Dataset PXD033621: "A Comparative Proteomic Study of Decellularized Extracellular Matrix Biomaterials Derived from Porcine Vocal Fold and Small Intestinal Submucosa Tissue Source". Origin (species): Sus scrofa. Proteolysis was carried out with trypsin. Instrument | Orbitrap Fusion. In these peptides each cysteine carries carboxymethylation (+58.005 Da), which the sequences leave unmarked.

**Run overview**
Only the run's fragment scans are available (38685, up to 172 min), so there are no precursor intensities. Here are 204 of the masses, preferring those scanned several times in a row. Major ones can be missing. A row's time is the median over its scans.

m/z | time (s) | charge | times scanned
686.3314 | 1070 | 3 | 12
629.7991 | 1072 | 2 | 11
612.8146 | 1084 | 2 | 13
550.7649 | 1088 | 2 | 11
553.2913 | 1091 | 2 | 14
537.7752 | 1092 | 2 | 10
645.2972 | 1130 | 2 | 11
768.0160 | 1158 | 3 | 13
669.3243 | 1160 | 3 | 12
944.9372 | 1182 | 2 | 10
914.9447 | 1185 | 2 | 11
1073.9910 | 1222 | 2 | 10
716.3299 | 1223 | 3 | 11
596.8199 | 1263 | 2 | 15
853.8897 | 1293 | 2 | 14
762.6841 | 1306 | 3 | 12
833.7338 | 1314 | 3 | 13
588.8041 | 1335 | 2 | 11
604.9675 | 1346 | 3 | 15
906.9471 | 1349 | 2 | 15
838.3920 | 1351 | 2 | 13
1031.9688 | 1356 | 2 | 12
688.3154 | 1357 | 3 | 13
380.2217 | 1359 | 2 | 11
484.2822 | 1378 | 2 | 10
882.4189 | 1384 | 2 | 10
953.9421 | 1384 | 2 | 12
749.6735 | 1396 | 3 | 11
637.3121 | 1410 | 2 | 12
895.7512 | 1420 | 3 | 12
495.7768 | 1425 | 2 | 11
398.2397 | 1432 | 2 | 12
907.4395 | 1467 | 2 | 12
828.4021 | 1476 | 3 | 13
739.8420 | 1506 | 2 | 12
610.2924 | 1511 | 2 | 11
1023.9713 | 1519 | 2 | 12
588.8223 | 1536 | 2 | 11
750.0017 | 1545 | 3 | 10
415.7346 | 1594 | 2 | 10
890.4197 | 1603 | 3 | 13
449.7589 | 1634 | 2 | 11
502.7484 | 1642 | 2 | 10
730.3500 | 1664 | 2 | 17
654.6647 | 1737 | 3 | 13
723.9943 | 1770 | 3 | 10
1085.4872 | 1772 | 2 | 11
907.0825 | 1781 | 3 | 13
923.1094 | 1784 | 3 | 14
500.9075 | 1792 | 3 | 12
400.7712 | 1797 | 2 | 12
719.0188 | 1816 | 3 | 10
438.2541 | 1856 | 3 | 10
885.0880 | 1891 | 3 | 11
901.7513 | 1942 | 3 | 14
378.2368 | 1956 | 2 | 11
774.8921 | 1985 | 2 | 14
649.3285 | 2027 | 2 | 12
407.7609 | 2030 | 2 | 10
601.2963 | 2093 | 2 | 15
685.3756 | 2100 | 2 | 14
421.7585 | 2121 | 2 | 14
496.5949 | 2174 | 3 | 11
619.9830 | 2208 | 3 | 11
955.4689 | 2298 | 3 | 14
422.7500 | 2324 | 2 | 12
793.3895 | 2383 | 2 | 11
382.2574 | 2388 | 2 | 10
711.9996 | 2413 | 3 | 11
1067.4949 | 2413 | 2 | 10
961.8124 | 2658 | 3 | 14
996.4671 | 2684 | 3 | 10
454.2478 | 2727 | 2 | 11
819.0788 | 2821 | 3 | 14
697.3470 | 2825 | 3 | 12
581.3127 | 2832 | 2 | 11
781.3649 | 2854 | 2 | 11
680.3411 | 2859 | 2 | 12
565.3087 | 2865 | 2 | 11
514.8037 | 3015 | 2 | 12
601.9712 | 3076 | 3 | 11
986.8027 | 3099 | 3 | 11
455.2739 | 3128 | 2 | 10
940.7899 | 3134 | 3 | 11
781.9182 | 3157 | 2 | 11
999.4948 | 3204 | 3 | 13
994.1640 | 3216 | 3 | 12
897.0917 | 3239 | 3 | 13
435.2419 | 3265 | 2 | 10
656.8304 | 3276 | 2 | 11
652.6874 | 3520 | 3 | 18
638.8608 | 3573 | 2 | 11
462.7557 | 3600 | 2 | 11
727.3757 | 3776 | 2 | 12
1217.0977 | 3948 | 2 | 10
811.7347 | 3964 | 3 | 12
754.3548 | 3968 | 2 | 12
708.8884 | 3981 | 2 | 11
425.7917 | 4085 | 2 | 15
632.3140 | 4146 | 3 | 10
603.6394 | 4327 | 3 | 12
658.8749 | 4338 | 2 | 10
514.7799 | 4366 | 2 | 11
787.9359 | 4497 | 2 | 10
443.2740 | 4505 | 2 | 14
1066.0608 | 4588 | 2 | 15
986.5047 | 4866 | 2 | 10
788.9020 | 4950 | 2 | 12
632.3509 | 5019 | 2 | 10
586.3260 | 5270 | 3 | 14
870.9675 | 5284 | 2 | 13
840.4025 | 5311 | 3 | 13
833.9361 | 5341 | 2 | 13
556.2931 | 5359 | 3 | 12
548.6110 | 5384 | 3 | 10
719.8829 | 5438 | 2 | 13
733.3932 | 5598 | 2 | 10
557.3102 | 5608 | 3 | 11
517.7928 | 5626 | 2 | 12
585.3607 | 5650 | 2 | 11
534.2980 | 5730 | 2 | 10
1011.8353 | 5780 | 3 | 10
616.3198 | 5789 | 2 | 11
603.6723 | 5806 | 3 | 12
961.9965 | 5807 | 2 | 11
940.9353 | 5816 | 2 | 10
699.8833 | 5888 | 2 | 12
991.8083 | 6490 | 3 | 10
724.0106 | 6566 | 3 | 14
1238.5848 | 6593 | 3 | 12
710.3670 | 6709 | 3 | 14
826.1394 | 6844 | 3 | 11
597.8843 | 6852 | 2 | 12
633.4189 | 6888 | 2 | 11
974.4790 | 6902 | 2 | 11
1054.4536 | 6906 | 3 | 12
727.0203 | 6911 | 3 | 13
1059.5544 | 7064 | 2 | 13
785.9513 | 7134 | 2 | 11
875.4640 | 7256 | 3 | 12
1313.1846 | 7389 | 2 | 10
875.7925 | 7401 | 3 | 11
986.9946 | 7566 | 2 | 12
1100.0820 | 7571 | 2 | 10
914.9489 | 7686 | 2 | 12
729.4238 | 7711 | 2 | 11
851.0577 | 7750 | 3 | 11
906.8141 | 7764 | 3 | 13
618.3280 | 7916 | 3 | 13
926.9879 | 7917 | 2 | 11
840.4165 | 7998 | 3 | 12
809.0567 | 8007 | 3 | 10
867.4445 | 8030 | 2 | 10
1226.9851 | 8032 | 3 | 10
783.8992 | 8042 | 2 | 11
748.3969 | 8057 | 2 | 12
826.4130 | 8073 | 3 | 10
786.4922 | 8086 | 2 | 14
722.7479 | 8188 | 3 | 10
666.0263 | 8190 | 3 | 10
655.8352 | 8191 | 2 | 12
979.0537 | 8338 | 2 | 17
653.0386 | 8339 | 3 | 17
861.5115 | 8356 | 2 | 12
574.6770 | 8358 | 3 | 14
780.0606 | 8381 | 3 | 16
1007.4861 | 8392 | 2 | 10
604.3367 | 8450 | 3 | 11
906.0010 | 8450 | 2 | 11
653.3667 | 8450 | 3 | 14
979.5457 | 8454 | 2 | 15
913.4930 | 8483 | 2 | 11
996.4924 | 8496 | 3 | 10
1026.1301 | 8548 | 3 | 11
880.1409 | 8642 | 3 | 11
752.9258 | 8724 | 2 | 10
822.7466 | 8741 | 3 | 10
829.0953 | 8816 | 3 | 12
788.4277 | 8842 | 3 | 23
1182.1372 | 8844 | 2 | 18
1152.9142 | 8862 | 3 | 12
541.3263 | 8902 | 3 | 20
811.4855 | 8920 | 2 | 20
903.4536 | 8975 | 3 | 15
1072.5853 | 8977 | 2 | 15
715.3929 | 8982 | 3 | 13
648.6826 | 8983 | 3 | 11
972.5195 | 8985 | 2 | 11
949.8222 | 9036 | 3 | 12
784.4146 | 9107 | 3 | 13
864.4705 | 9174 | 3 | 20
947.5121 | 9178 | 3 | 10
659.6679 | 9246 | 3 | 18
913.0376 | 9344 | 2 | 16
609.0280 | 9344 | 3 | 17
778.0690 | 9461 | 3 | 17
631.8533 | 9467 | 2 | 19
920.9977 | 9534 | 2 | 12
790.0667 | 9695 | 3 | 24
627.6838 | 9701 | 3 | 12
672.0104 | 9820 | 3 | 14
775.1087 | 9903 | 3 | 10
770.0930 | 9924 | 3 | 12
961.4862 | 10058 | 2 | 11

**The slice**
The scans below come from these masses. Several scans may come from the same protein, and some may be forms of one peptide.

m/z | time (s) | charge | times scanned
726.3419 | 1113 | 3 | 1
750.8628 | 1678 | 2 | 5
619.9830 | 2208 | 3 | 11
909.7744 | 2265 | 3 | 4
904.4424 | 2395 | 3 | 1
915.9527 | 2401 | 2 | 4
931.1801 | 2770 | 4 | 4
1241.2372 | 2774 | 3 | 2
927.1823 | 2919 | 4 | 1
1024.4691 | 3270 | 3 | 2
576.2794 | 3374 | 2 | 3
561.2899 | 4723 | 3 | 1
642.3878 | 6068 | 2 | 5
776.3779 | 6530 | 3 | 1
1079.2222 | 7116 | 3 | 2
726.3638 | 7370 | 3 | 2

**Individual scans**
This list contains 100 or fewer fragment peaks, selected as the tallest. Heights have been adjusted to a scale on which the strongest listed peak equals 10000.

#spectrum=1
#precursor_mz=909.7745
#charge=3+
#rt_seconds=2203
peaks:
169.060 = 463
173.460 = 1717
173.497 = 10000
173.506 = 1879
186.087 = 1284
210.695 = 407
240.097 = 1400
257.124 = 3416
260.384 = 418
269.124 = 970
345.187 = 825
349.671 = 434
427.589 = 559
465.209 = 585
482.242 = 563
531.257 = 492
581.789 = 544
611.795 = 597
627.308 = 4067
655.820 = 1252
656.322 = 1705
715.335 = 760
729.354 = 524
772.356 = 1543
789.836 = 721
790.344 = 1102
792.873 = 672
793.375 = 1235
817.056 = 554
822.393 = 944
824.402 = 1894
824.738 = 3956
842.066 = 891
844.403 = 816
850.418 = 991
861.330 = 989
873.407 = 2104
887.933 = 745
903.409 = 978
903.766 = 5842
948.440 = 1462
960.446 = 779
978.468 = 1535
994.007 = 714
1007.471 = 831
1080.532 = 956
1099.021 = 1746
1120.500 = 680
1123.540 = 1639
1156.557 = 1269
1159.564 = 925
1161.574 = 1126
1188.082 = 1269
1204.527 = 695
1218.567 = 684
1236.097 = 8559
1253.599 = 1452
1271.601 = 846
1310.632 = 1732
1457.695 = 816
Fragment assignments: 1236.097: y27^2+ | 903.766: p-H2O^3+ | 627.308: y13^2+ | 824.738: y27^3+ M+1 | 257.124: b3 | 873.407: y9 | 824.402: y27^3+ | 1099.021: b25^2+ | 1310.632: y14 | 656.322: y14^2+ M+1 | 1123.540: y24^2+ | 772.356: y8 | 978.468: b22^2+ | 1253.599: y13 | 240.097: b3-NH3 | 186.087: b2 | 1156.557: y12 | 655.820: y14^2+ | 1271.601: y28^2+ | 345.187: y3 | 715.335: y7 | 994.007: y21^2+ | 1204.527: b14-NH3 | 465.209: b6-NH3 | 482.242: b6 | 531.257: y5 | 169.060: b2-NH3
Leading candidate: QGAPGASGDRGPP[Oxidation]GPVGPP[Oxidation]GLTGPSGEP[Oxidation]GR, very low, 35%
Protein: Collagen type II alpha 1 chain (COL2A1, A0A8D0WGK8), if the peptide is right

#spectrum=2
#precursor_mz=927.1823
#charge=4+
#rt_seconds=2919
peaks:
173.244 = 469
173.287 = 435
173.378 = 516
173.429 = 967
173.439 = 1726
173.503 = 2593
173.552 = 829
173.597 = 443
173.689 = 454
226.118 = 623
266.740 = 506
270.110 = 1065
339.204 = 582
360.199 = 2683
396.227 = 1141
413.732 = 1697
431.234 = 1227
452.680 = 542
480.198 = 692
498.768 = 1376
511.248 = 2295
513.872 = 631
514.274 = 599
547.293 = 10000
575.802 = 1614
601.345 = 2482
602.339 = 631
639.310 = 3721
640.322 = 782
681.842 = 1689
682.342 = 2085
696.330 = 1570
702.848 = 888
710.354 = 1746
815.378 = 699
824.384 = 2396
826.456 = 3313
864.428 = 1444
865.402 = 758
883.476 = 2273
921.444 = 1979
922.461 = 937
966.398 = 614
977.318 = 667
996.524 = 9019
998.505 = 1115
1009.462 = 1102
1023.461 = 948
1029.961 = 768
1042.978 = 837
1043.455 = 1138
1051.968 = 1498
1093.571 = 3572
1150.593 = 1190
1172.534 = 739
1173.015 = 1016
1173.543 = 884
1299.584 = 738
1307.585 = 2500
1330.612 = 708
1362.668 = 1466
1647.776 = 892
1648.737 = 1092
Fragment assignments: 547.293: y11^2+ | 996.524: y10 | 639.310: b7 | 1093.571: y11 | 826.456: y8 | 360.199: y3 | 601.345: y6 | 824.384: b18^2+ | 511.248: b6 | 883.476: y9 | 682.342: y14^2+ M+1 | 921.444: b11 | 710.354: y15^2+ | 413.732: y8^2+ | 681.842: y14^2+ | 575.802: y12^2+ | 696.330: b8 | 1051.968: b23^2+ | 1362.668: y14 | 864.428: b10 | 498.768: y10^2+ | 431.234: y4 | 1150.593: y12 | 396.227: internal-PGLQ | 1043.455: b23-NH3^2+ | 270.110: internal-GDP | 1023.461: b22^2+ | 1647.776: b18 | 1042.978: b23-H2O^2+ | 1029.961: y22^2+ | 1172.534: b26^2+ | 815.378: b18-H2O^2+ | 226.118: internal-PQ
Leading candidate: AGDPGLQGPAGP[Oxidation]P[Oxidation]GEKGEPGEDGPSGPDGPP[Oxidation]GPQGLAGQR, very low, 25%; AGDPGLQGPAGPP[Oxidation]GEKGEP[Oxidation]GEDGPSGPDGPP[Oxidation]GPQGLAGQR, very low, 10%
Protein: Collagen type II alpha 1 chain (COL2A1, A0A8D0WGK8), if the peptide is right

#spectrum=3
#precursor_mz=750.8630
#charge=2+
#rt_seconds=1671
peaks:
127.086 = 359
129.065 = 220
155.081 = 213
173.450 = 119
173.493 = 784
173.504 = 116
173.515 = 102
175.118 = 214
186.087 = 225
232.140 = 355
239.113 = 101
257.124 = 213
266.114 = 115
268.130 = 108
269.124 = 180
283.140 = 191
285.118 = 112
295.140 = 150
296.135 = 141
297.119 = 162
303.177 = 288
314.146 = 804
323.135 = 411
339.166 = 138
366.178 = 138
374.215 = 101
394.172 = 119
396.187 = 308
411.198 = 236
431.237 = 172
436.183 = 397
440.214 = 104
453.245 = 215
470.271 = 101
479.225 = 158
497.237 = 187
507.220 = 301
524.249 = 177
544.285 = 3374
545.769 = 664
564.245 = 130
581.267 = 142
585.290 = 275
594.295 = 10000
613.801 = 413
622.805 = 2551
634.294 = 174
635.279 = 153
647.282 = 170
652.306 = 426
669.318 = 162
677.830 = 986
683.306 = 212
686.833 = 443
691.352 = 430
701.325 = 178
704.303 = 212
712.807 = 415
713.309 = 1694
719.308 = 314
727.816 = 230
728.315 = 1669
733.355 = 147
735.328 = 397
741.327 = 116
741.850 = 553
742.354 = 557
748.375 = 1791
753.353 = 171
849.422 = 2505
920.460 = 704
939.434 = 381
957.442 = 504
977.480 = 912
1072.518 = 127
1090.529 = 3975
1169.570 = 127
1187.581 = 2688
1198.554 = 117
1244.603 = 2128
Fragment assignments: 594.295: y13^2+ | 1090.529: y12 | 544.285: y6 | 1187.581: y13 | 622.805: y14^2+ | 849.422: y9 | 1244.603: y14 | 748.375: y8 | 677.830: y15-H2O^2+ | 977.480: y11 | 314.146: b4 | 920.460: y10 | 545.769: y12^2+ | 742.354: p-NH3^2+ | 957.442: b11 | 686.833: y15^2+ | 691.352: y7 | 652.306: b8 | 613.801: y14-H2O^2+ | 939.434: b11-H2O | 127.086: internal-GP-CO | 232.140: y2 | 396.187: internal-QGPP[Oxidation] | 507.220: b6-NH3 | 303.177: y3 | 585.290: y13-H2O^2+ | 411.198: b5 | 186.087: internal-QG | 129.065: b2 | 175.118: y1 | 257.124: b3 | 155.081: internal-GP | 283.140: internal-QGP | 497.237: internal-PP[Oxidation]GATG | 524.249: b6 | 634.294: b8-H2O | 431.237: y5 | 753.353: b9 | 297.119: b4-NH3 | 635.279: b8-NH3 | 581.267: b7 | 296.135: b4-H2O | 339.166: internal-PP[Oxidation]GA | 366.178: y8-NH3^2+ | 564.245: b7-NH3 | 1169.570: y13-H2O | 1072.518: y12-H2O | 394.172: b5-NH3 | 1198.554: b14 | 268.130: internal-GPP[Oxidation] | 440.214: internal-PP[Oxidation]GAT | 374.215: y4 | 239.113: b3-H2O
Leading candidate: GAQGPP[Oxidation]GATGFP[Oxidation]GAAGR, fairly high, 90%
Protein: Collagen type II alpha 1 chain (COL2A1, A0A8D0WGK8)

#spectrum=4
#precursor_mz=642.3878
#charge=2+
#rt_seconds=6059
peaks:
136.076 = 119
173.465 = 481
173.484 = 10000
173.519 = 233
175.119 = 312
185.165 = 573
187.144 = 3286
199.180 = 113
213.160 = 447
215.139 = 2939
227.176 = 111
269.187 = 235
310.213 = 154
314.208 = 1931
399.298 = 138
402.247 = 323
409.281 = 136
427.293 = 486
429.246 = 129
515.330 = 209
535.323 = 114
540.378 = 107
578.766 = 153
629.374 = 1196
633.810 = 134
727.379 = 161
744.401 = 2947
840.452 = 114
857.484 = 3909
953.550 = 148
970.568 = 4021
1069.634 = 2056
Fragment assignments: 970.568: y8 | 857.484: y7 | 187.144: a2 | 744.401: y6 | 215.139: b2 | 1069.634: y9 | 314.208: b3 | 629.374: y5 | 185.165: internal-LV-CO | 427.293: b4 | 213.160: internal-LV | 402.247: y3 | 175.119: y1 | 515.330: y4 | 727.379: y6-NH3 | 953.550: y8-NH3 | 399.298: a4 | 409.281: b4-H2O | 429.246: y7^2+ | 535.323: y9^2+ | 840.452: y7-NH3 | 199.180: internal-LL-CO | 227.176: internal-LL | 540.378: b5
Leading candidate: TLVLLDNLNLR, high, 99%
Protein: Dolichyl-diphosphooligosaccharide--protein glycosyltransferase 48 kDa subunit (DDOST, Q29381)

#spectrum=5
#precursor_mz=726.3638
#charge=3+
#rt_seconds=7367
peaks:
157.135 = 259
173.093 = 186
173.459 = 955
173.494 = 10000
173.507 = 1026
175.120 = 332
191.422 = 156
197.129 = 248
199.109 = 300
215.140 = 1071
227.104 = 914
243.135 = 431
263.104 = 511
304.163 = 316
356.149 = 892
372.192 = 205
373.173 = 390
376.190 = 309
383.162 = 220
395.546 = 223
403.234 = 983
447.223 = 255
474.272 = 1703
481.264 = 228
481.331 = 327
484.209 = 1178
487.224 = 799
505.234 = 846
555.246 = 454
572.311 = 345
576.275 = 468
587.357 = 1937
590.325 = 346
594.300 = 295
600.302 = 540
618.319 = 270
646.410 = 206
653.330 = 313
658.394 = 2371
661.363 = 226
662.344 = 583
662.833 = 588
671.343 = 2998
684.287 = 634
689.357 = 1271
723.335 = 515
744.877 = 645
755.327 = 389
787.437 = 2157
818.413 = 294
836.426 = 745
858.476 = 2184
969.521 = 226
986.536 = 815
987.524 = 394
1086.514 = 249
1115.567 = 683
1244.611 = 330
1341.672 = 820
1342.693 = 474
Fragment assignments: 671.343: y12^2+ | 658.394: y6 | 858.476: y8 | 787.437: y7 | 587.357: y5 | 474.272: y4 | 689.357: b6 | 484.209: internal-PEEQ | 215.140: a2 | 403.234: y3 | 227.104: internal-PE | 356.149: internal-PEE | 505.234: b4 | 1341.672: y12 | 986.536: y9 | 487.224: b4-H2O | 836.426: b7 | 744.877: y13^2+ | 684.287: internal-PEEQAE | 662.833: y12-NH3^2+ | 600.302: b5-H2O | 263.104: internal-FD | 555.246: internal-PEEQA | 243.135: b2 | 590.325: a5 | 175.120: y1 | 1244.611: y11 | 304.163: y2 | 376.190: internal-IFD | 199.109: internal-PE-CO | 818.413: b7-H2O | 618.319: b5 | 661.363: a6 | 372.192: b3-H2O
Leading candidate: EIFDIAFPEEQAEALAVER, high, 99%
Protein: Lon protease homolog, mitochondrial (LONP1, A0A8D1J7Z7)

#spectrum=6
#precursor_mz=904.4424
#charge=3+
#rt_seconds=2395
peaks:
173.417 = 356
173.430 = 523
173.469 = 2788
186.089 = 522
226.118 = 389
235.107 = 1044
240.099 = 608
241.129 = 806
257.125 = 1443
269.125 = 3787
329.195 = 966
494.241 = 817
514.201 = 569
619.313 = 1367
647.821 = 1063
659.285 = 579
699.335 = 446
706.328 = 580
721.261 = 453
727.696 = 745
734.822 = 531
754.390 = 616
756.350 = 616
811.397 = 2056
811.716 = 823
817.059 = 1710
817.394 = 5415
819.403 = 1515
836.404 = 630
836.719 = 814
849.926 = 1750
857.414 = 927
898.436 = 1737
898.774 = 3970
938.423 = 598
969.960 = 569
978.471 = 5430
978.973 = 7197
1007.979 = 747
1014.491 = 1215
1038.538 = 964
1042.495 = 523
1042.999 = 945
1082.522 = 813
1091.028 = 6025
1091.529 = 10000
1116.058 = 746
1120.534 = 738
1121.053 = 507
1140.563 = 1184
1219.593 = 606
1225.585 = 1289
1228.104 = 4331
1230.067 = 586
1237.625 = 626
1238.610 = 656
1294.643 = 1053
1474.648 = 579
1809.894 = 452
Fragment assignments: 978.973: b22^2+ M+1 | 978.471: b22^2+ | 1228.104: y27^2+ | 898.774: p-NH3^3+ | 898.436: p-H2O^3+ | 257.125: b3 | 619.313: y13^2+ | 1140.563: y12 | 647.821: y14^2+ | 1294.643: y14 | 329.195: y3 | 857.414: y9 | 1237.625: y13 | 240.099: b3-NH3 | 1219.593: y13-H2O | 969.960: b22-NH3^2+ | 186.089: b2 | 699.335: y7 | 226.118: internal-GAP
Leading candidate: QGAPGASGDRGPP[Oxidation]GPVGPP[Oxidation]GLTGPSGEPGR, very low, 15%; QGAP[Oxidation]GASGDRGPPGPVGPP[Oxidation]GLTGPSGEPGR, very low, 15%
Protein: Collagen type II alpha 1 chain (COL2A1, A0A8D0WGK8), if the peptide is right

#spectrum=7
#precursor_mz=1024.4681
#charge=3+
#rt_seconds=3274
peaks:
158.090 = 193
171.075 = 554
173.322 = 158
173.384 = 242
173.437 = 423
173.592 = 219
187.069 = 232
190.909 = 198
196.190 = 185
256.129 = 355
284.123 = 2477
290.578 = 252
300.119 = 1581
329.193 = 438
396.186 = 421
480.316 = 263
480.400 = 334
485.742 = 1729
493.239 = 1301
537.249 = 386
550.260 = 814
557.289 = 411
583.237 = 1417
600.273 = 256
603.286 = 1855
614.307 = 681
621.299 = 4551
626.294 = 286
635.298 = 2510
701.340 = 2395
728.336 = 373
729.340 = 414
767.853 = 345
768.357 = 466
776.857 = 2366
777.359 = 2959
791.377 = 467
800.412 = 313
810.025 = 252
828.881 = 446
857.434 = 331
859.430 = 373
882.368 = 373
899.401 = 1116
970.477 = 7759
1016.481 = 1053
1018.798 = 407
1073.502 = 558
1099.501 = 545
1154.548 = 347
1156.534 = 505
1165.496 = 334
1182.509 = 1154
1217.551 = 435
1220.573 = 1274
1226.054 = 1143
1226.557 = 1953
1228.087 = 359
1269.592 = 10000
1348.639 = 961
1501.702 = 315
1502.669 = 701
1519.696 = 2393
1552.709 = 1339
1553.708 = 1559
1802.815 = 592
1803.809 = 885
Fragment assignments: 1269.592: y13 | 970.477: y10 | 621.299: b8 | 777.359: y16^2+ M+1 | 635.298: y13^2+ | 284.123: internal-PGE | 701.340: y7 | 1519.696: b17 | 776.857: y16^2+ | 1226.557: y25^2+ M+1 | 603.286: b8-H2O | 485.742: y10^2+ | 300.119: internal-GEP[Oxidation] | 1553.708: y16 M+1 | 583.237: internal-PGEP[Oxidation]GE | 1552.709: y16 | 493.239: b6 | 1220.573: b14 | 1226.054: y25^2+ | 1016.481: b12 | 1348.639: b15 | 1803.809: b20 M+1 | 550.260: b7 | 1502.669: b17-NH3 | 614.307: y6 | 1802.815: b20 | 1073.502: b13 | 171.075: internal-P[Oxidation]G | 1156.534: y12 | 791.377: b10 | 768.357: y16-H2O^2+ M+1 | 329.193: y3 | 1217.551: y25-NH3^2+ | 396.186: internal-P[Oxidation]GPQ | 557.289: y5 | 1018.798: p-NH3^3+ | 728.336: y15^2+ | 767.853: y16-H2O^2+ | 857.434: y9 | 1501.702: b17-H2O | 800.412: y8 | 626.294: y13-H2O^2+ | 158.090: y1-NH3
Leading candidate: GPP[Oxidation]GPAGAP[Oxidation]GPQGFQGNPGEP[Oxidation]GEP[Oxidation]GVSGPMGPR, low, 50%; GP[Oxidation]PGPAGAP[Oxidation]GPQGFQGNPGEP[Oxidation]GEP[Oxidation]GVSGPMGPR, very low, 20%
Protein: Collagen type II alpha 1 chain (COL2A1, A0A8D0WGK8), if the peptide is right

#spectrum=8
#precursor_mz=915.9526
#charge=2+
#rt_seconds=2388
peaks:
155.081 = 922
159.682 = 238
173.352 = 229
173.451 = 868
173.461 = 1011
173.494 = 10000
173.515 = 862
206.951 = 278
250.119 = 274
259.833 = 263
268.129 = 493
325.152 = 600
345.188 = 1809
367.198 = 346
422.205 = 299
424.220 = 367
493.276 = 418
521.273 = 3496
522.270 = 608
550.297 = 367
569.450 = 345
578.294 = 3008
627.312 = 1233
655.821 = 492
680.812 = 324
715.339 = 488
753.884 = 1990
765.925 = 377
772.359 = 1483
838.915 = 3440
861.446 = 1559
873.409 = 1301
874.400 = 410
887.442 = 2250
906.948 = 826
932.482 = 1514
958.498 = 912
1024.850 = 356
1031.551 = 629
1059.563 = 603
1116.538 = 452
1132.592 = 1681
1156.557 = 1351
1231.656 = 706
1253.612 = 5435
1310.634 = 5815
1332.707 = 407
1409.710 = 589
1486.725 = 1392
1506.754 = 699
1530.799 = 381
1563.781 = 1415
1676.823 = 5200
Fragment assignments: 1310.634: y14 | 1253.612: y13 | 1676.823: y18 | 521.273: b6 | 838.915: y18^2+ | 578.294: b7 | 887.442: y19^2+ | 753.884: y16^2+ | 345.188: y3 | 772.359: y8 | 1563.781: y17 | 1486.725: b17 | 1156.557: y12 | 873.409: y9 | 627.312: y13^2+ | 155.081: b2 | 958.498: b11 | 906.948: p-H2O^2+ | 1506.754: y16 | 325.152: b4 | 1409.710: y15 | 268.129: b3 | 655.821: y14^2+ | 715.339: y7 | 493.276: a6 | 424.220: internal-P[Oxidation]GPVG | 550.297: a7 | 367.198: internal-P[Oxidation]GPV | 422.205: b5 | 250.119: b3-H2O
Leading candidate: GPP[Oxidation]GPVGPP[Oxidation]GLTGPSGEP[Oxidation]GR, medium, 75%
Protein: Collagen type II alpha 1 chain (COL2A1, A0A8D0WGK8), if the peptide is right

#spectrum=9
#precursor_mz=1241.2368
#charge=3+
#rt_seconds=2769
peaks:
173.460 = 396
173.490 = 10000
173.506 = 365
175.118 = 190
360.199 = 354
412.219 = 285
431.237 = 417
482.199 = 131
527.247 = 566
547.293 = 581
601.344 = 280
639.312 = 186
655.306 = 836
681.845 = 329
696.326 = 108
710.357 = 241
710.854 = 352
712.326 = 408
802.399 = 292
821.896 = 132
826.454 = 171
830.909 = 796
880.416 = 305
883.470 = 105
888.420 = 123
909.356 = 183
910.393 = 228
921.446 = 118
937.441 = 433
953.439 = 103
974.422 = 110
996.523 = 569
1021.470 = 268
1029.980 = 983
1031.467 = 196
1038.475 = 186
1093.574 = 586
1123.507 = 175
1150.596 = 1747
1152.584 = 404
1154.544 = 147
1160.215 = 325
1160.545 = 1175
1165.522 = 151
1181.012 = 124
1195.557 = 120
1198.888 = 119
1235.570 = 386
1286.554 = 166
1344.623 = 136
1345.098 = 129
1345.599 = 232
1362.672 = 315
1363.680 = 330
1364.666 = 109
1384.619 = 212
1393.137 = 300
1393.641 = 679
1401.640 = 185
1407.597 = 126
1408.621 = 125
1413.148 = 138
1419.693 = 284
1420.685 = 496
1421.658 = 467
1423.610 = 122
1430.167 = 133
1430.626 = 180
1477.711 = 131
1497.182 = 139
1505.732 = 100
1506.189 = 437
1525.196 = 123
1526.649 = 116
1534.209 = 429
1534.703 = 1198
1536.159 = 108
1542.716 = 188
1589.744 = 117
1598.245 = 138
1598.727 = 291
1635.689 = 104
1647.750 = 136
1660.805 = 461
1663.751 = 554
Fragment assignments: 1150.596: y12 | 1534.703: b17 | 1160.545: y37^3+ M+1 | 1029.980: y22^2+ | 655.306: b7 | 830.909: y18^2+ | 1393.641: y29^2+ M+1 | 1093.574: y11 | 547.293: y11^2+ | 996.523: y10 | 527.247: b6 | 1663.751: b18 | 1421.658: y30^2+ | 1660.805: y18 | 937.441: b11 | 1534.209: y33^2+ | 431.237: y4 | 712.326: b8 | 1235.570: p-NH3^3+ | 360.199: y3 | 710.854: y15^2+ M+1 | 1363.680: y14 M+1 | 681.845: y14^2+ | 1160.215: y37^3+ | 1362.672: y14 | 880.416: b10 | 1393.137: y29^2+ | 802.399: y17^2+ | 412.219: internal-P[Oxidation]GLQ | 1419.693: y15 | 601.344: y6 | 1021.470: y22-NH3^2+ | 710.357: y15^2+ | 1384.619: y29-NH3^2+ | 1031.467: b22^2+ | 175.118: y1 | 826.454: y8 | 1286.554: b28^2+ | 1497.182: b33^2+ | 1413.148: y30-NH3^2+ | 1598.245: y34^2+ | 821.896: y18-H2O^2+ | 1477.711: b16 | 888.420: y19^2+ | 1525.196: y33-H2O^2+ | 1589.744: y34-NH3^2+ | 883.470: y9
Leading candidate: AGDP[Oxidation]GLQGPAGP[Oxidation]P[Oxidation]GEKGEPGEDGPSGPDGPP[Oxidation]GPQGLAGQR, low, 55%; AGDP[Oxidation]GLQGPAGPP[Oxidation]GEKGEP[Oxidation]GEDGPSGPDGPP[Oxidation]GPQGLAGQR, very low, 15%
Protein: Collagen type II alpha 1 chain (COL2A1, A0A8D0WGK8), if the peptide is right

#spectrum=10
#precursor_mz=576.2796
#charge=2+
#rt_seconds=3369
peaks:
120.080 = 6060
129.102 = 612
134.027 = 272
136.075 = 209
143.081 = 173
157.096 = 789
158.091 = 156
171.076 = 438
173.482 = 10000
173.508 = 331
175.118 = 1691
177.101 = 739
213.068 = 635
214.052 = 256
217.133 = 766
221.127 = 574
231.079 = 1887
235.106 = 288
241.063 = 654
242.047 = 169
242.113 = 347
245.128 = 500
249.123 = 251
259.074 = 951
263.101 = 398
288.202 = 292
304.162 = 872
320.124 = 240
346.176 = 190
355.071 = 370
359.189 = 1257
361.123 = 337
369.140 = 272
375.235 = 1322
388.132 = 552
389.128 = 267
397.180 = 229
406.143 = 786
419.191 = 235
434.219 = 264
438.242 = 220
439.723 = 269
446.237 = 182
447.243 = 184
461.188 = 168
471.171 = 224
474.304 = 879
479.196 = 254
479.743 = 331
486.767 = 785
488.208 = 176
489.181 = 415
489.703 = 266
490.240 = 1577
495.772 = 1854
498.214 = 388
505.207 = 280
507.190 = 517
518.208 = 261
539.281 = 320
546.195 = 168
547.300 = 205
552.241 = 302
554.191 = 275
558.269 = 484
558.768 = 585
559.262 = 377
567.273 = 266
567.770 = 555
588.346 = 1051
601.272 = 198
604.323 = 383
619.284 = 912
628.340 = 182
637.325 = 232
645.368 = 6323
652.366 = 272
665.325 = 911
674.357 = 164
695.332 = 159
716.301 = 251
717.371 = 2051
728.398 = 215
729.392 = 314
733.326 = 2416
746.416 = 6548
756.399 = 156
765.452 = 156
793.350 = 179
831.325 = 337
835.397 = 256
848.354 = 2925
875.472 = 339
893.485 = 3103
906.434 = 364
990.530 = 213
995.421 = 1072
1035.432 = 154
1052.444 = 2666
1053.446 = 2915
Fragment assignments: 746.416: y7 | 645.368: y6 | 120.080: imm. F | 893.485: y8 | 231.079: a2 | 495.772: y9^2+ | 175.118: y1 | 375.235: y3 | 588.346: y5 | 259.074: b2 | 474.304: y4 | 406.143: b3 | 486.767: y9-H2O^2+ | 217.133: internal-PF-CO | 241.063: b2-H2O | 221.127: internal-FT-CO | 567.770: p-NH3^2+ | 388.132: b3-H2O | 507.190: b4 | 245.128: internal-PF | 489.181: b4-H2O | 875.472: y8-H2O | 729.392: y7-NH3 | 288.202: y2 | 134.027: a1 | 567.273: p-H2O^2+ | 479.196: a4 | 249.123: internal-FT | 438.242: y8-H2O^2+ | 728.398: y7-H2O | 990.530: y9 | 346.176: internal-PFT | 447.243: y8^2+ | 628.340: y6-NH3 | 158.091: y1-NH3
Leading candidate: CPFTGNVSIR, high, 99%
Protein: Small ribosomal subunit protein uS17 (RPS11, A0A8D0LHS2)

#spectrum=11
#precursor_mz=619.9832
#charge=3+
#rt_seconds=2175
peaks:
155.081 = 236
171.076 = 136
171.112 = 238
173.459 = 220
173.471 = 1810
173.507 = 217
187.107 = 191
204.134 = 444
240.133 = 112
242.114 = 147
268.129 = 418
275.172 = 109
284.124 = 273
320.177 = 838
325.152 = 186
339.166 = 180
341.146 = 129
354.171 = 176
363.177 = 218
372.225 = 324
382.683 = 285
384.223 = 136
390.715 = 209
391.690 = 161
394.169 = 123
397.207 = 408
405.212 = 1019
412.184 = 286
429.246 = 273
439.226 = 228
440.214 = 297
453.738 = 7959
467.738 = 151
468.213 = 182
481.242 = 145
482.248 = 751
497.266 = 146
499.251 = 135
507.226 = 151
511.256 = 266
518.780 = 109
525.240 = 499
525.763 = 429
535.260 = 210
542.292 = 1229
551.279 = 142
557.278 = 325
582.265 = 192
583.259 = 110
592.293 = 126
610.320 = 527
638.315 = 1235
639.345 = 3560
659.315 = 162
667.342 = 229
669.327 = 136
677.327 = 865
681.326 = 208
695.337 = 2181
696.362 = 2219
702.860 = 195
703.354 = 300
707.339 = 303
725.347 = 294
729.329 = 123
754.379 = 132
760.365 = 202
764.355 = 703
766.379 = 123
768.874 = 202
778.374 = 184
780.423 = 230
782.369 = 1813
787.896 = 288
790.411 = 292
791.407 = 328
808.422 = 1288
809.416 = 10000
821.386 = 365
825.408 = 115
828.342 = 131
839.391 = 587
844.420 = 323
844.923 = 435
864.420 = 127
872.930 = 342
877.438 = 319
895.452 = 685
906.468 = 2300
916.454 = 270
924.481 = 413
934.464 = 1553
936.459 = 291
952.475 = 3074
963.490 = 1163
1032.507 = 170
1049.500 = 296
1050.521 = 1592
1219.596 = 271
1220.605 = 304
Fragment assignments: none made
Leading candidate: none found

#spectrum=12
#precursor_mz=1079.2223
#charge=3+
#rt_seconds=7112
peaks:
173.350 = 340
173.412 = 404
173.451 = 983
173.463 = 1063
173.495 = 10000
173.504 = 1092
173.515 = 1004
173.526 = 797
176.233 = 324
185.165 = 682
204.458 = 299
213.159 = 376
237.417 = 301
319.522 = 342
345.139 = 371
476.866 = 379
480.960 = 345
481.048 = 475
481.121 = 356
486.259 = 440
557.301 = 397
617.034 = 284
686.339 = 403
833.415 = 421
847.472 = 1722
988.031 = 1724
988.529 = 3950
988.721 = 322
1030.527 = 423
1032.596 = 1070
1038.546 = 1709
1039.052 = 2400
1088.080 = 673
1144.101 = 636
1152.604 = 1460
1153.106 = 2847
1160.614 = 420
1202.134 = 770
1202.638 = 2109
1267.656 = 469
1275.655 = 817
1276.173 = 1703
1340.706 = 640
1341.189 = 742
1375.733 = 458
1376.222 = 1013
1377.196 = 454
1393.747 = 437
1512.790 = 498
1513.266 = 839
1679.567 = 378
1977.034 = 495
Fragment assignments: 988.529: y17^2+ M+1 | 1153.106: y20^2+ M+1 | 1039.052: y18^2+ M+1 | 1202.638: y21^2+ M+1 | 988.031: y17^2+ | 847.472: y7 | 1038.546: y18^2+ | 1152.604: y20^2+ | 1032.596: y9 | 1275.655: y22^2+ | 1202.134: y21^2+ | 185.165: a2 | 1088.080: y19^2+ | 1340.706: b13-H2O | 1144.101: y20-NH3^2+ | 1375.733: y12-H2O | 486.259: b5 | 1393.747: y12 | 833.415: b8 | 686.339: b7 | 557.301: b6 | 213.159: b2
Leading candidate: IVSGEAEFVEVTPENLQDFVGKPVFTVER, fairly high, 90%
Protein: Lon protease homolog, mitochondrial (LONP1, A0A8D1J7Z7)

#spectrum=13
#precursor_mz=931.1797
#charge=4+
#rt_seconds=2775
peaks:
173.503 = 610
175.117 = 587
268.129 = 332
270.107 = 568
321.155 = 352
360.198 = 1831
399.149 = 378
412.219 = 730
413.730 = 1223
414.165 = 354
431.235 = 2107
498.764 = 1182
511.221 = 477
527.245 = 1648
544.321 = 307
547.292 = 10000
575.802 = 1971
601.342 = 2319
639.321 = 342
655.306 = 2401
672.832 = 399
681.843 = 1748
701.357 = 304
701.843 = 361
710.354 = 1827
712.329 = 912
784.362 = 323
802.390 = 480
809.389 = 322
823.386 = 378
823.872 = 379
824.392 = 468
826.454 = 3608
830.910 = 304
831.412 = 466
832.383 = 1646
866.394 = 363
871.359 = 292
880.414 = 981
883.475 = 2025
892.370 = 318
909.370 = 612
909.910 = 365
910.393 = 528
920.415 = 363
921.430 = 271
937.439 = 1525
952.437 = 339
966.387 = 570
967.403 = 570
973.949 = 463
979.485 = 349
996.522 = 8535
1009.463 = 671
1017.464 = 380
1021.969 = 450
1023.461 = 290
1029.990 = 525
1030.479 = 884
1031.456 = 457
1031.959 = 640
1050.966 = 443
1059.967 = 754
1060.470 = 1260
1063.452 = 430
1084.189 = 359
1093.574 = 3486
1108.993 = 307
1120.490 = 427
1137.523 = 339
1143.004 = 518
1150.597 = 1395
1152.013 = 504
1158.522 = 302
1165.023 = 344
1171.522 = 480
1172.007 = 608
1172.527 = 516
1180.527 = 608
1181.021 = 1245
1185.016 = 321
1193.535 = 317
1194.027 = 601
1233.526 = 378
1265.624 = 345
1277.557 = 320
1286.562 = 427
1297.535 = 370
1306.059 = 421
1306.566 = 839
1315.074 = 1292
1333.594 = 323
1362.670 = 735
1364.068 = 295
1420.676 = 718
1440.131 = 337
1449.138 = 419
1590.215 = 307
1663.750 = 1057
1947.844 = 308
Fragment assignments: 547.292: y11^2+ | 996.522: y10 | 826.454: y8 | 1093.574: y11 | 655.306: b7 | 601.342: y6 | 431.235: y4 | 883.475: y9 | 575.802: y12^2+ | 360.198: y3 | 710.354: y15^2+ | 681.843: y14^2+ | 527.245: b6 | 832.383: b18^2+ | 937.439: b11 | 1150.597: y12 | 1315.074: b29^2+ | 1060.470: b23^2+ M+1 | 1181.021: b26^2+ M+1 | 413.730: y8^2+ | 498.764: y10^2+ | 1663.750: b18 | 880.414: b10 | 712.329: b8 | 1306.566: b29-NH3^2+ | 1059.967: b23^2+ | 1362.670: y14 | 412.219: internal-P[Oxidation]GLQ | 1031.959: b22^2+ M+1 | 1180.527: b26^2+ | 1172.007: b26-NH3^2+ | 175.117: y1 | 270.107: internal-DGP | 1029.990: y22^2+ | 1143.004: b25-H2O^2+ | 1152.013: b25^2+ | 1171.522: b26-H2O^2+ | 802.390: y17^2+ | 831.412: y18^2+ M+1 | 973.949: b21^2+ | 1031.456: b22^2+ | 1050.966: b23-H2O^2+ | 1286.562: b28^2+ | 1306.059: b29-H2O^2+ | 672.832: y14-H2O^2+ | 823.872: b18-NH3^2+ | 399.149: internal-PGED | 823.386: b18-H2O^2+ | 920.415: b11-NH3 | 701.843: y15-NH3^2+ | 414.165: b5 | 979.485: y10-NH3 | 1265.624: y13 | 1440.131: b32-NH3^2+ | 268.129: internal-GPP[Oxidation] | 809.389: b9 | 1277.557: b28-H2O^2+ | 544.321: y5 | 830.910: y18^2+ | 701.357: y15-H2O^2+
Leading candidate: AGDP[Oxidation]GLQGPAGP[Oxidation]P[Oxidation]GEKGEPGEDGPSGPDGPP[Oxidation]GPQGLAGQR, low, 40%; AGDP[Oxidation]GLQGPAGPP[Oxidation]GEKGEP[Oxidation]GEDGPSGPDGPP[Oxidation]GPQGLAGQR, very low, 30%
Protein: Collagen type II alpha 1 chain (COL2A1, A0A8D0WGK8), if the peptide is right

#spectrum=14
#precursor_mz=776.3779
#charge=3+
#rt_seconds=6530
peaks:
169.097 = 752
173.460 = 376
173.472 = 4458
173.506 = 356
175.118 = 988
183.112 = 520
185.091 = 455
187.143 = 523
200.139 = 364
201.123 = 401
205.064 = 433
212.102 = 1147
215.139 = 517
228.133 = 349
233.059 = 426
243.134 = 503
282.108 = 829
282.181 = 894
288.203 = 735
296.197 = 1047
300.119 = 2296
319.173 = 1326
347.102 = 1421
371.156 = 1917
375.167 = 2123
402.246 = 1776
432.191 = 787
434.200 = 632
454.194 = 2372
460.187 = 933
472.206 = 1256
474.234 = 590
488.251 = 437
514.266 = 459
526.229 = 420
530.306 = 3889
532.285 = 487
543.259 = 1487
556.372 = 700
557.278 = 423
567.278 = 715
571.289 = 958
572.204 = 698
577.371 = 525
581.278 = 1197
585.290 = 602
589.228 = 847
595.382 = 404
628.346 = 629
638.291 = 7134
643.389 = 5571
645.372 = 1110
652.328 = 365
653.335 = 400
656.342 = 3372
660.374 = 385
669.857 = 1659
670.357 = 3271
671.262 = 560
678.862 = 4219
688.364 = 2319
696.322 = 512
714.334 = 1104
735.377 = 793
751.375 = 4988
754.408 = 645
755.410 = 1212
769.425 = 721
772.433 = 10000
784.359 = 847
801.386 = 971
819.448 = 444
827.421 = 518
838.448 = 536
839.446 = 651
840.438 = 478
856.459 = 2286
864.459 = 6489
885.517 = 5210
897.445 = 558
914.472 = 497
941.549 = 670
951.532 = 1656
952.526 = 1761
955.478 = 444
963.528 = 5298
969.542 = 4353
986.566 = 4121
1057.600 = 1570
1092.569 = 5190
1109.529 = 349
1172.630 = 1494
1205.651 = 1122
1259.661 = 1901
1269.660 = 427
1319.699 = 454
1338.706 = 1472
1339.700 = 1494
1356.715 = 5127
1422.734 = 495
Fragment assignments: none made
Leading candidate: none found
Seems to contain ions of: VTLPNYPAIPSDATLEIQNLR, 3+, precursor 775.75. Ions: 175.118: y1 | 201.123: b2 | 288.203: y2 | 402.246: y3 | 530.306: y4 | 643.389: y5 | 688.364: b6 | 772.433: y6 | 856.459: b8 | 885.517: y7 | 969.542: b9 | 986.566: y8 | 1057.600: y9 | 1172.630: y10 | 1259.661: y11 | 1356.715: y12

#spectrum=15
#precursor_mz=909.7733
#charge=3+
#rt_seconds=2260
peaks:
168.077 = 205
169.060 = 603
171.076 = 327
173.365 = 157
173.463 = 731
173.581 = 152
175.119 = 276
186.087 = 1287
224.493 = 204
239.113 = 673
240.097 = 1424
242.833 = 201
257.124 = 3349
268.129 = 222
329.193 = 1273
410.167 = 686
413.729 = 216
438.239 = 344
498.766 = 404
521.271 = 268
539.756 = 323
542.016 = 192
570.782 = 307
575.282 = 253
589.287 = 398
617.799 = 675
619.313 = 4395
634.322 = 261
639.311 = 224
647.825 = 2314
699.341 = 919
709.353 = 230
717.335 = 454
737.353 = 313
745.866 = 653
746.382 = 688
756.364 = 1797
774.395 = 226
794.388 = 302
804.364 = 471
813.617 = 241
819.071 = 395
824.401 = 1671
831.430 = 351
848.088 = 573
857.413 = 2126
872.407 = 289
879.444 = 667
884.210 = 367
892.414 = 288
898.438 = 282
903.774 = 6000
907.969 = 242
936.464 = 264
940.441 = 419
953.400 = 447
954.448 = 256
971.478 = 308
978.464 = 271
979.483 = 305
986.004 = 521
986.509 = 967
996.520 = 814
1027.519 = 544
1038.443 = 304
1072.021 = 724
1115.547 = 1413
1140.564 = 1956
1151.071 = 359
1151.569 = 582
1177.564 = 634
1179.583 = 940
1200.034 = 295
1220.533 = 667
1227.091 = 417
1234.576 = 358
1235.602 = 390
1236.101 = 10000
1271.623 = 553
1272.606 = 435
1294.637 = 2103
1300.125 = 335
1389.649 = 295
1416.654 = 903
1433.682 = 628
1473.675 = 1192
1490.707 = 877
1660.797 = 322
Fragment assignments: 1236.101: y27^2+ | 903.774: p-H2O^3+ | 619.313: y13^2+ | 257.124: b3 | 647.825: y14^2+ | 857.413: y9 | 1294.637: y14 | 1140.564: y12 | 756.364: y8 | 824.401: y27^3+ | 240.097: b3-NH3 | 1115.547: y24^2+ | 186.087: b2 | 329.193: y3 | 1473.675: b17-NH3 | 986.509: y21^2+ M+1 | 1179.583: y26^2+ | 699.341: y7 | 1416.654: b16-NH3 | 1490.707: b17 | 1072.021: y23^2+ | 410.167: b5-NH3 | 239.113: b3-H2O | 879.444: y19^2+ | 1220.533: b14-NH3 | 1433.682: b16 | 169.060: b2-NH3 | 1151.569: y25^2+ M+1 | 1271.623: y28^2+ | 1027.519: y11 | 986.004: y21^2+ | 717.335: b16^2+ | 953.400: b11-NH3 | 1227.091: y27-H2O^2+ | 1151.071: y25^2+ | 1300.125: y29^2+ | 171.076: internal-P[Oxidation]G | 570.782: y12^2+ | 794.388: b18^2+ | 175.119: y1 | 521.271: internal-PP[Oxidation]GPVG | 774.395: y17^2+ | 639.311: y14-NH3^2+ | 268.129: internal-GPP[Oxidation] | 168.077: b2-H2O
Leading candidate: QGAP[Oxidation]GASGDRGPP[Oxidation]GPVGPP[Oxidation]GLTGPSGEPGR, medium, 70%
Protein: Collagen type II alpha 1 chain (COL2A1, A0A8D0WGK8), if the peptide is right

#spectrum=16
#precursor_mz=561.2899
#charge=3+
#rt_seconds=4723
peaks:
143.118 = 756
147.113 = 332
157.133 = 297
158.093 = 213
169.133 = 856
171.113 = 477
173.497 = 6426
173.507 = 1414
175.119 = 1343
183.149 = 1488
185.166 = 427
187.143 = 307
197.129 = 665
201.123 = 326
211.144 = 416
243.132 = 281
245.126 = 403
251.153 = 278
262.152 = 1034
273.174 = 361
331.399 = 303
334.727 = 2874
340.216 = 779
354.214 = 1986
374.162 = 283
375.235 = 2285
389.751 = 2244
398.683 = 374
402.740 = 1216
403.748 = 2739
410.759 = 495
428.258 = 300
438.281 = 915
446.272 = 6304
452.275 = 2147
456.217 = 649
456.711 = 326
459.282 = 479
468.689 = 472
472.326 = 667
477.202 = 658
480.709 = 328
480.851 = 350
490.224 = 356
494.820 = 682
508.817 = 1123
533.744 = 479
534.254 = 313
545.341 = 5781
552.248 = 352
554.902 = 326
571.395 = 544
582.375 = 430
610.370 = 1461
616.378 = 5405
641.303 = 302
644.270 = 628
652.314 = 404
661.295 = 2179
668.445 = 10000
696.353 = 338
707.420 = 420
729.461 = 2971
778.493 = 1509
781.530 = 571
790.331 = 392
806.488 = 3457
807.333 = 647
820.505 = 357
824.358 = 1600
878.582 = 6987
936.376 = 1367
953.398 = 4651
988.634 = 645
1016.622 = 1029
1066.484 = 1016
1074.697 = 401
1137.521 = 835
Fragment assignments: 446.272: y4 | 545.341: y5 | 616.378: y6 | 953.398: b8 | 729.461: y7 | 375.235: y3 | 661.295: b6 | 824.358: b7 | 936.376: b8-NH3 | 175.119: y1 | 262.152: y2 | 1066.484: b9 | 1137.521: b10 | 807.333: b7-NH3 | 644.270: b6-NH3 | 245.126: y2-NH3 | 273.174: y5^2+ | 428.258: y4-H2O | 158.093: y1-NH3
Leading candidate: YPQTGNYELAVALSR, high, 98%
Protein: Dolichyl-diphosphooligosaccharide--protein glycosyltransferase 48 kDa subunit (DDOST, Q29381)

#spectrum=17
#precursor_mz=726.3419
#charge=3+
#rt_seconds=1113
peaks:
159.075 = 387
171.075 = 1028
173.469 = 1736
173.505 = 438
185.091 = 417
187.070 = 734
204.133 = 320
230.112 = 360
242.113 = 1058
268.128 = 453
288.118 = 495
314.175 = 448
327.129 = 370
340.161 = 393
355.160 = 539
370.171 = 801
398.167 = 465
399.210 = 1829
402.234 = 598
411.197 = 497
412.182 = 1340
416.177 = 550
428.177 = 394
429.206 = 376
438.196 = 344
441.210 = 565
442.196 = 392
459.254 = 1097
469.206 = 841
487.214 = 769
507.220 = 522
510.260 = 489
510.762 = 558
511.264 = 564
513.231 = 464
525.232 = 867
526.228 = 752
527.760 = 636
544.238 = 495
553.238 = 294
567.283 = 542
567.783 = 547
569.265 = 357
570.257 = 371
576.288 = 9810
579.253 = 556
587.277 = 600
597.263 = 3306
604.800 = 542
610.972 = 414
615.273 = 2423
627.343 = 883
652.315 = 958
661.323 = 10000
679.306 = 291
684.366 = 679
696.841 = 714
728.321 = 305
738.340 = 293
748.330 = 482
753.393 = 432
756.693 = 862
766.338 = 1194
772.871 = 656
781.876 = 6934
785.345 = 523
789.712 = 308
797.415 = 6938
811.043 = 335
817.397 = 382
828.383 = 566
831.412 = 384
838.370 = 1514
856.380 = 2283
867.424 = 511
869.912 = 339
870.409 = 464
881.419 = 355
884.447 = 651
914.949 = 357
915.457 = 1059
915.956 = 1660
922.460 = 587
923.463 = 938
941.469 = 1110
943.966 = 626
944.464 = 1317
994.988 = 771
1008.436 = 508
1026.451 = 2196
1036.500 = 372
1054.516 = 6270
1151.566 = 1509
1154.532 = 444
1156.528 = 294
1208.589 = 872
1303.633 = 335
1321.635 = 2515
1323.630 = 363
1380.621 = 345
Fragment assignments: 661.323: y15^2+ | 576.288: y13^2+ | 797.415: y9 | 781.876: y18^2+ | 1054.516: y12 | 597.263: b8-H2O | 1321.635: y15 | 615.273: b8 | 856.380: b11 | 1026.451: b13 | 399.210: y9^2+ | 838.370: b11-H2O | 1151.566: y13 | 412.182: internal-P[Oxidation]GAP[Oxidation]G | 941.469: y11 | 459.254: y5 | 242.113: internal-GAP[Oxidation] | 171.075: internal-P[Oxidation]G | 652.315: y15-H2O^2+ | 923.463: y11-H2O | 627.343: y7 | 1208.589: y14 | 525.232: internal-P[Oxidation]GPP[Oxidation]GS | 469.206: b6-H2O | 487.214: b6 | 526.228: b7-H2O | 187.070: b2 | 696.841: y16^2+ | 684.366: y8 | 772.871: y18-H2O^2+ | 884.447: y10 | 527.760: y12^2+ | 587.277: a8 | 402.234: y4 | 828.383: a11 | 416.177: b5 | 567.783: y13-H2O^2+ M+1 | 567.283: y13-H2O^2+ | 604.800: y14^2+ | 355.160: internal-P[Oxidation]GAP[Oxidation] | 785.345: b10 | 867.424: y10-NH3 | 1008.436: b13-H2O | 544.238: b7 | 288.118: b3 | 398.167: b5-H2O | 268.128: internal-P[Oxidation]GP | 314.175: y7^2+ | 185.091: internal-AP[Oxidation] | 428.177: internal-P[Oxidation]GSP[Oxidation]G | 159.075: a2 | 817.397: y19^2+ | 1036.500: y12-H2O | 327.129: b4-H2O | 230.112: internal-TGA | 881.419: y21^2+ | 438.196: internal-P[Oxidation]GPP[Oxidation]G | 1303.633: y15-H2O | 204.133: y2 | 728.321: b9
Leading candidate: GETGAAGAP[Oxidation]GAP[Oxidation]GPP[Oxidation]GSP[Oxidation]GPAGPTGK, fairly high, 90%
Protein: Collagen type II alpha 1 chain (COL2A1, A0A8D0WGK8)

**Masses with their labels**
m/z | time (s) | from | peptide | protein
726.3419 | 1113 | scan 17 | GETGAAGAP[Oxidation]GAP[Oxidation]GPP[Oxidation]GSP[Oxidation]GPAGPTGK | COL2A1
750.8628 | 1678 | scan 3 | GAQGPP[Oxidation]GATGFP[Oxidation]GAAGR | COL2A1
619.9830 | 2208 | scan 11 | not assigned | -
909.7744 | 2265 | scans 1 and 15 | QGAP[Oxidation]GASGDRGPP[Oxidation]GPVGPP[Oxidation]GLTGPSGEPGR (uncertain) | COL2A1, if the peptide is right
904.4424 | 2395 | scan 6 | QGAPGASGDRGPP[Oxidation]GPVGPP[Oxidation]GLTGPSGEPGR (only a guess) | COL2A1, if the peptide is right
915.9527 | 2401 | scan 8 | GPP[Oxidation]GPVGPP[Oxidation]GLTGPSGEP[Oxidation]GR (uncertain) | COL2A1, if the peptide is right
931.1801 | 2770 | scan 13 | AGDP[Oxidation]GLQGPAGP[Oxidation]P[Oxidation]GEKGEPGEDGPSGPDGPP[Oxidation]GPQGLAGQR (only a guess) | COL2A1, if the peptide is right
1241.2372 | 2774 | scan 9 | AGDP[Oxidation]GLQGPAGP[Oxidation]P[Oxidation]GEKGEPGEDGPSGPDGPP[Oxidation]GPQGLAGQR (uncertain) | COL2A1, if the peptide is right
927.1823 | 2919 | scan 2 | AGDPGLQGPAGP[Oxidation]P[Oxidation]GEKGEPGEDGPSGPDGPP[Oxidation]GPQGLAGQR (only a guess) | COL2A1, if the peptide is right
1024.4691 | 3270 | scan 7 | GPP[Oxidation]GPAGAP[Oxidation]GPQGFQGNPGEP[Oxidation]GEP[Oxidation]GVSGPMGPR (uncertain) | COL2A1, if the peptide is right
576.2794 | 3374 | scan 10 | CPFTGNVSIR | RPS11
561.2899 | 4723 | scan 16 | YPQTGNYELAVALSR | DDOST
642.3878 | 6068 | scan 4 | TLVLLDNLNLR | DDOST
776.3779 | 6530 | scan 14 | not assigned | -
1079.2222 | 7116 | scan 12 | IVSGEAEFVEVTPENLQDFVGKPVFTVER | LONP1
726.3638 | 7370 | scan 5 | EIFDIAFPEEQAEALAVER | LONP1

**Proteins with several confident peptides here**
- Scans 3 and 17: 2 peptides of Collagen type II alpha 1 chain (COL2A1, A0A8D0WGK8). These scans cover residues 888-904 and 1059-1084 of its 1487 residues. Scans 1, 2, 6, 7, 8, 9, 13 and 15 may belong here too.
- Scans 4 and 16: 2 peptides of Dolichyl-diphosphooligosaccharide--protein glycosyltransferase 48 kDa subunit (DDOST, Q29381). These scans cover residues 30-40 and 266-280 of its 439 residues.
- Scans 5 and 12: 2 peptides of Lon protease homolog, mitochondrial (LONP1, A0A8D1J7Z7). These scans cover residues 727-755 and 969-987 of its 987 residues.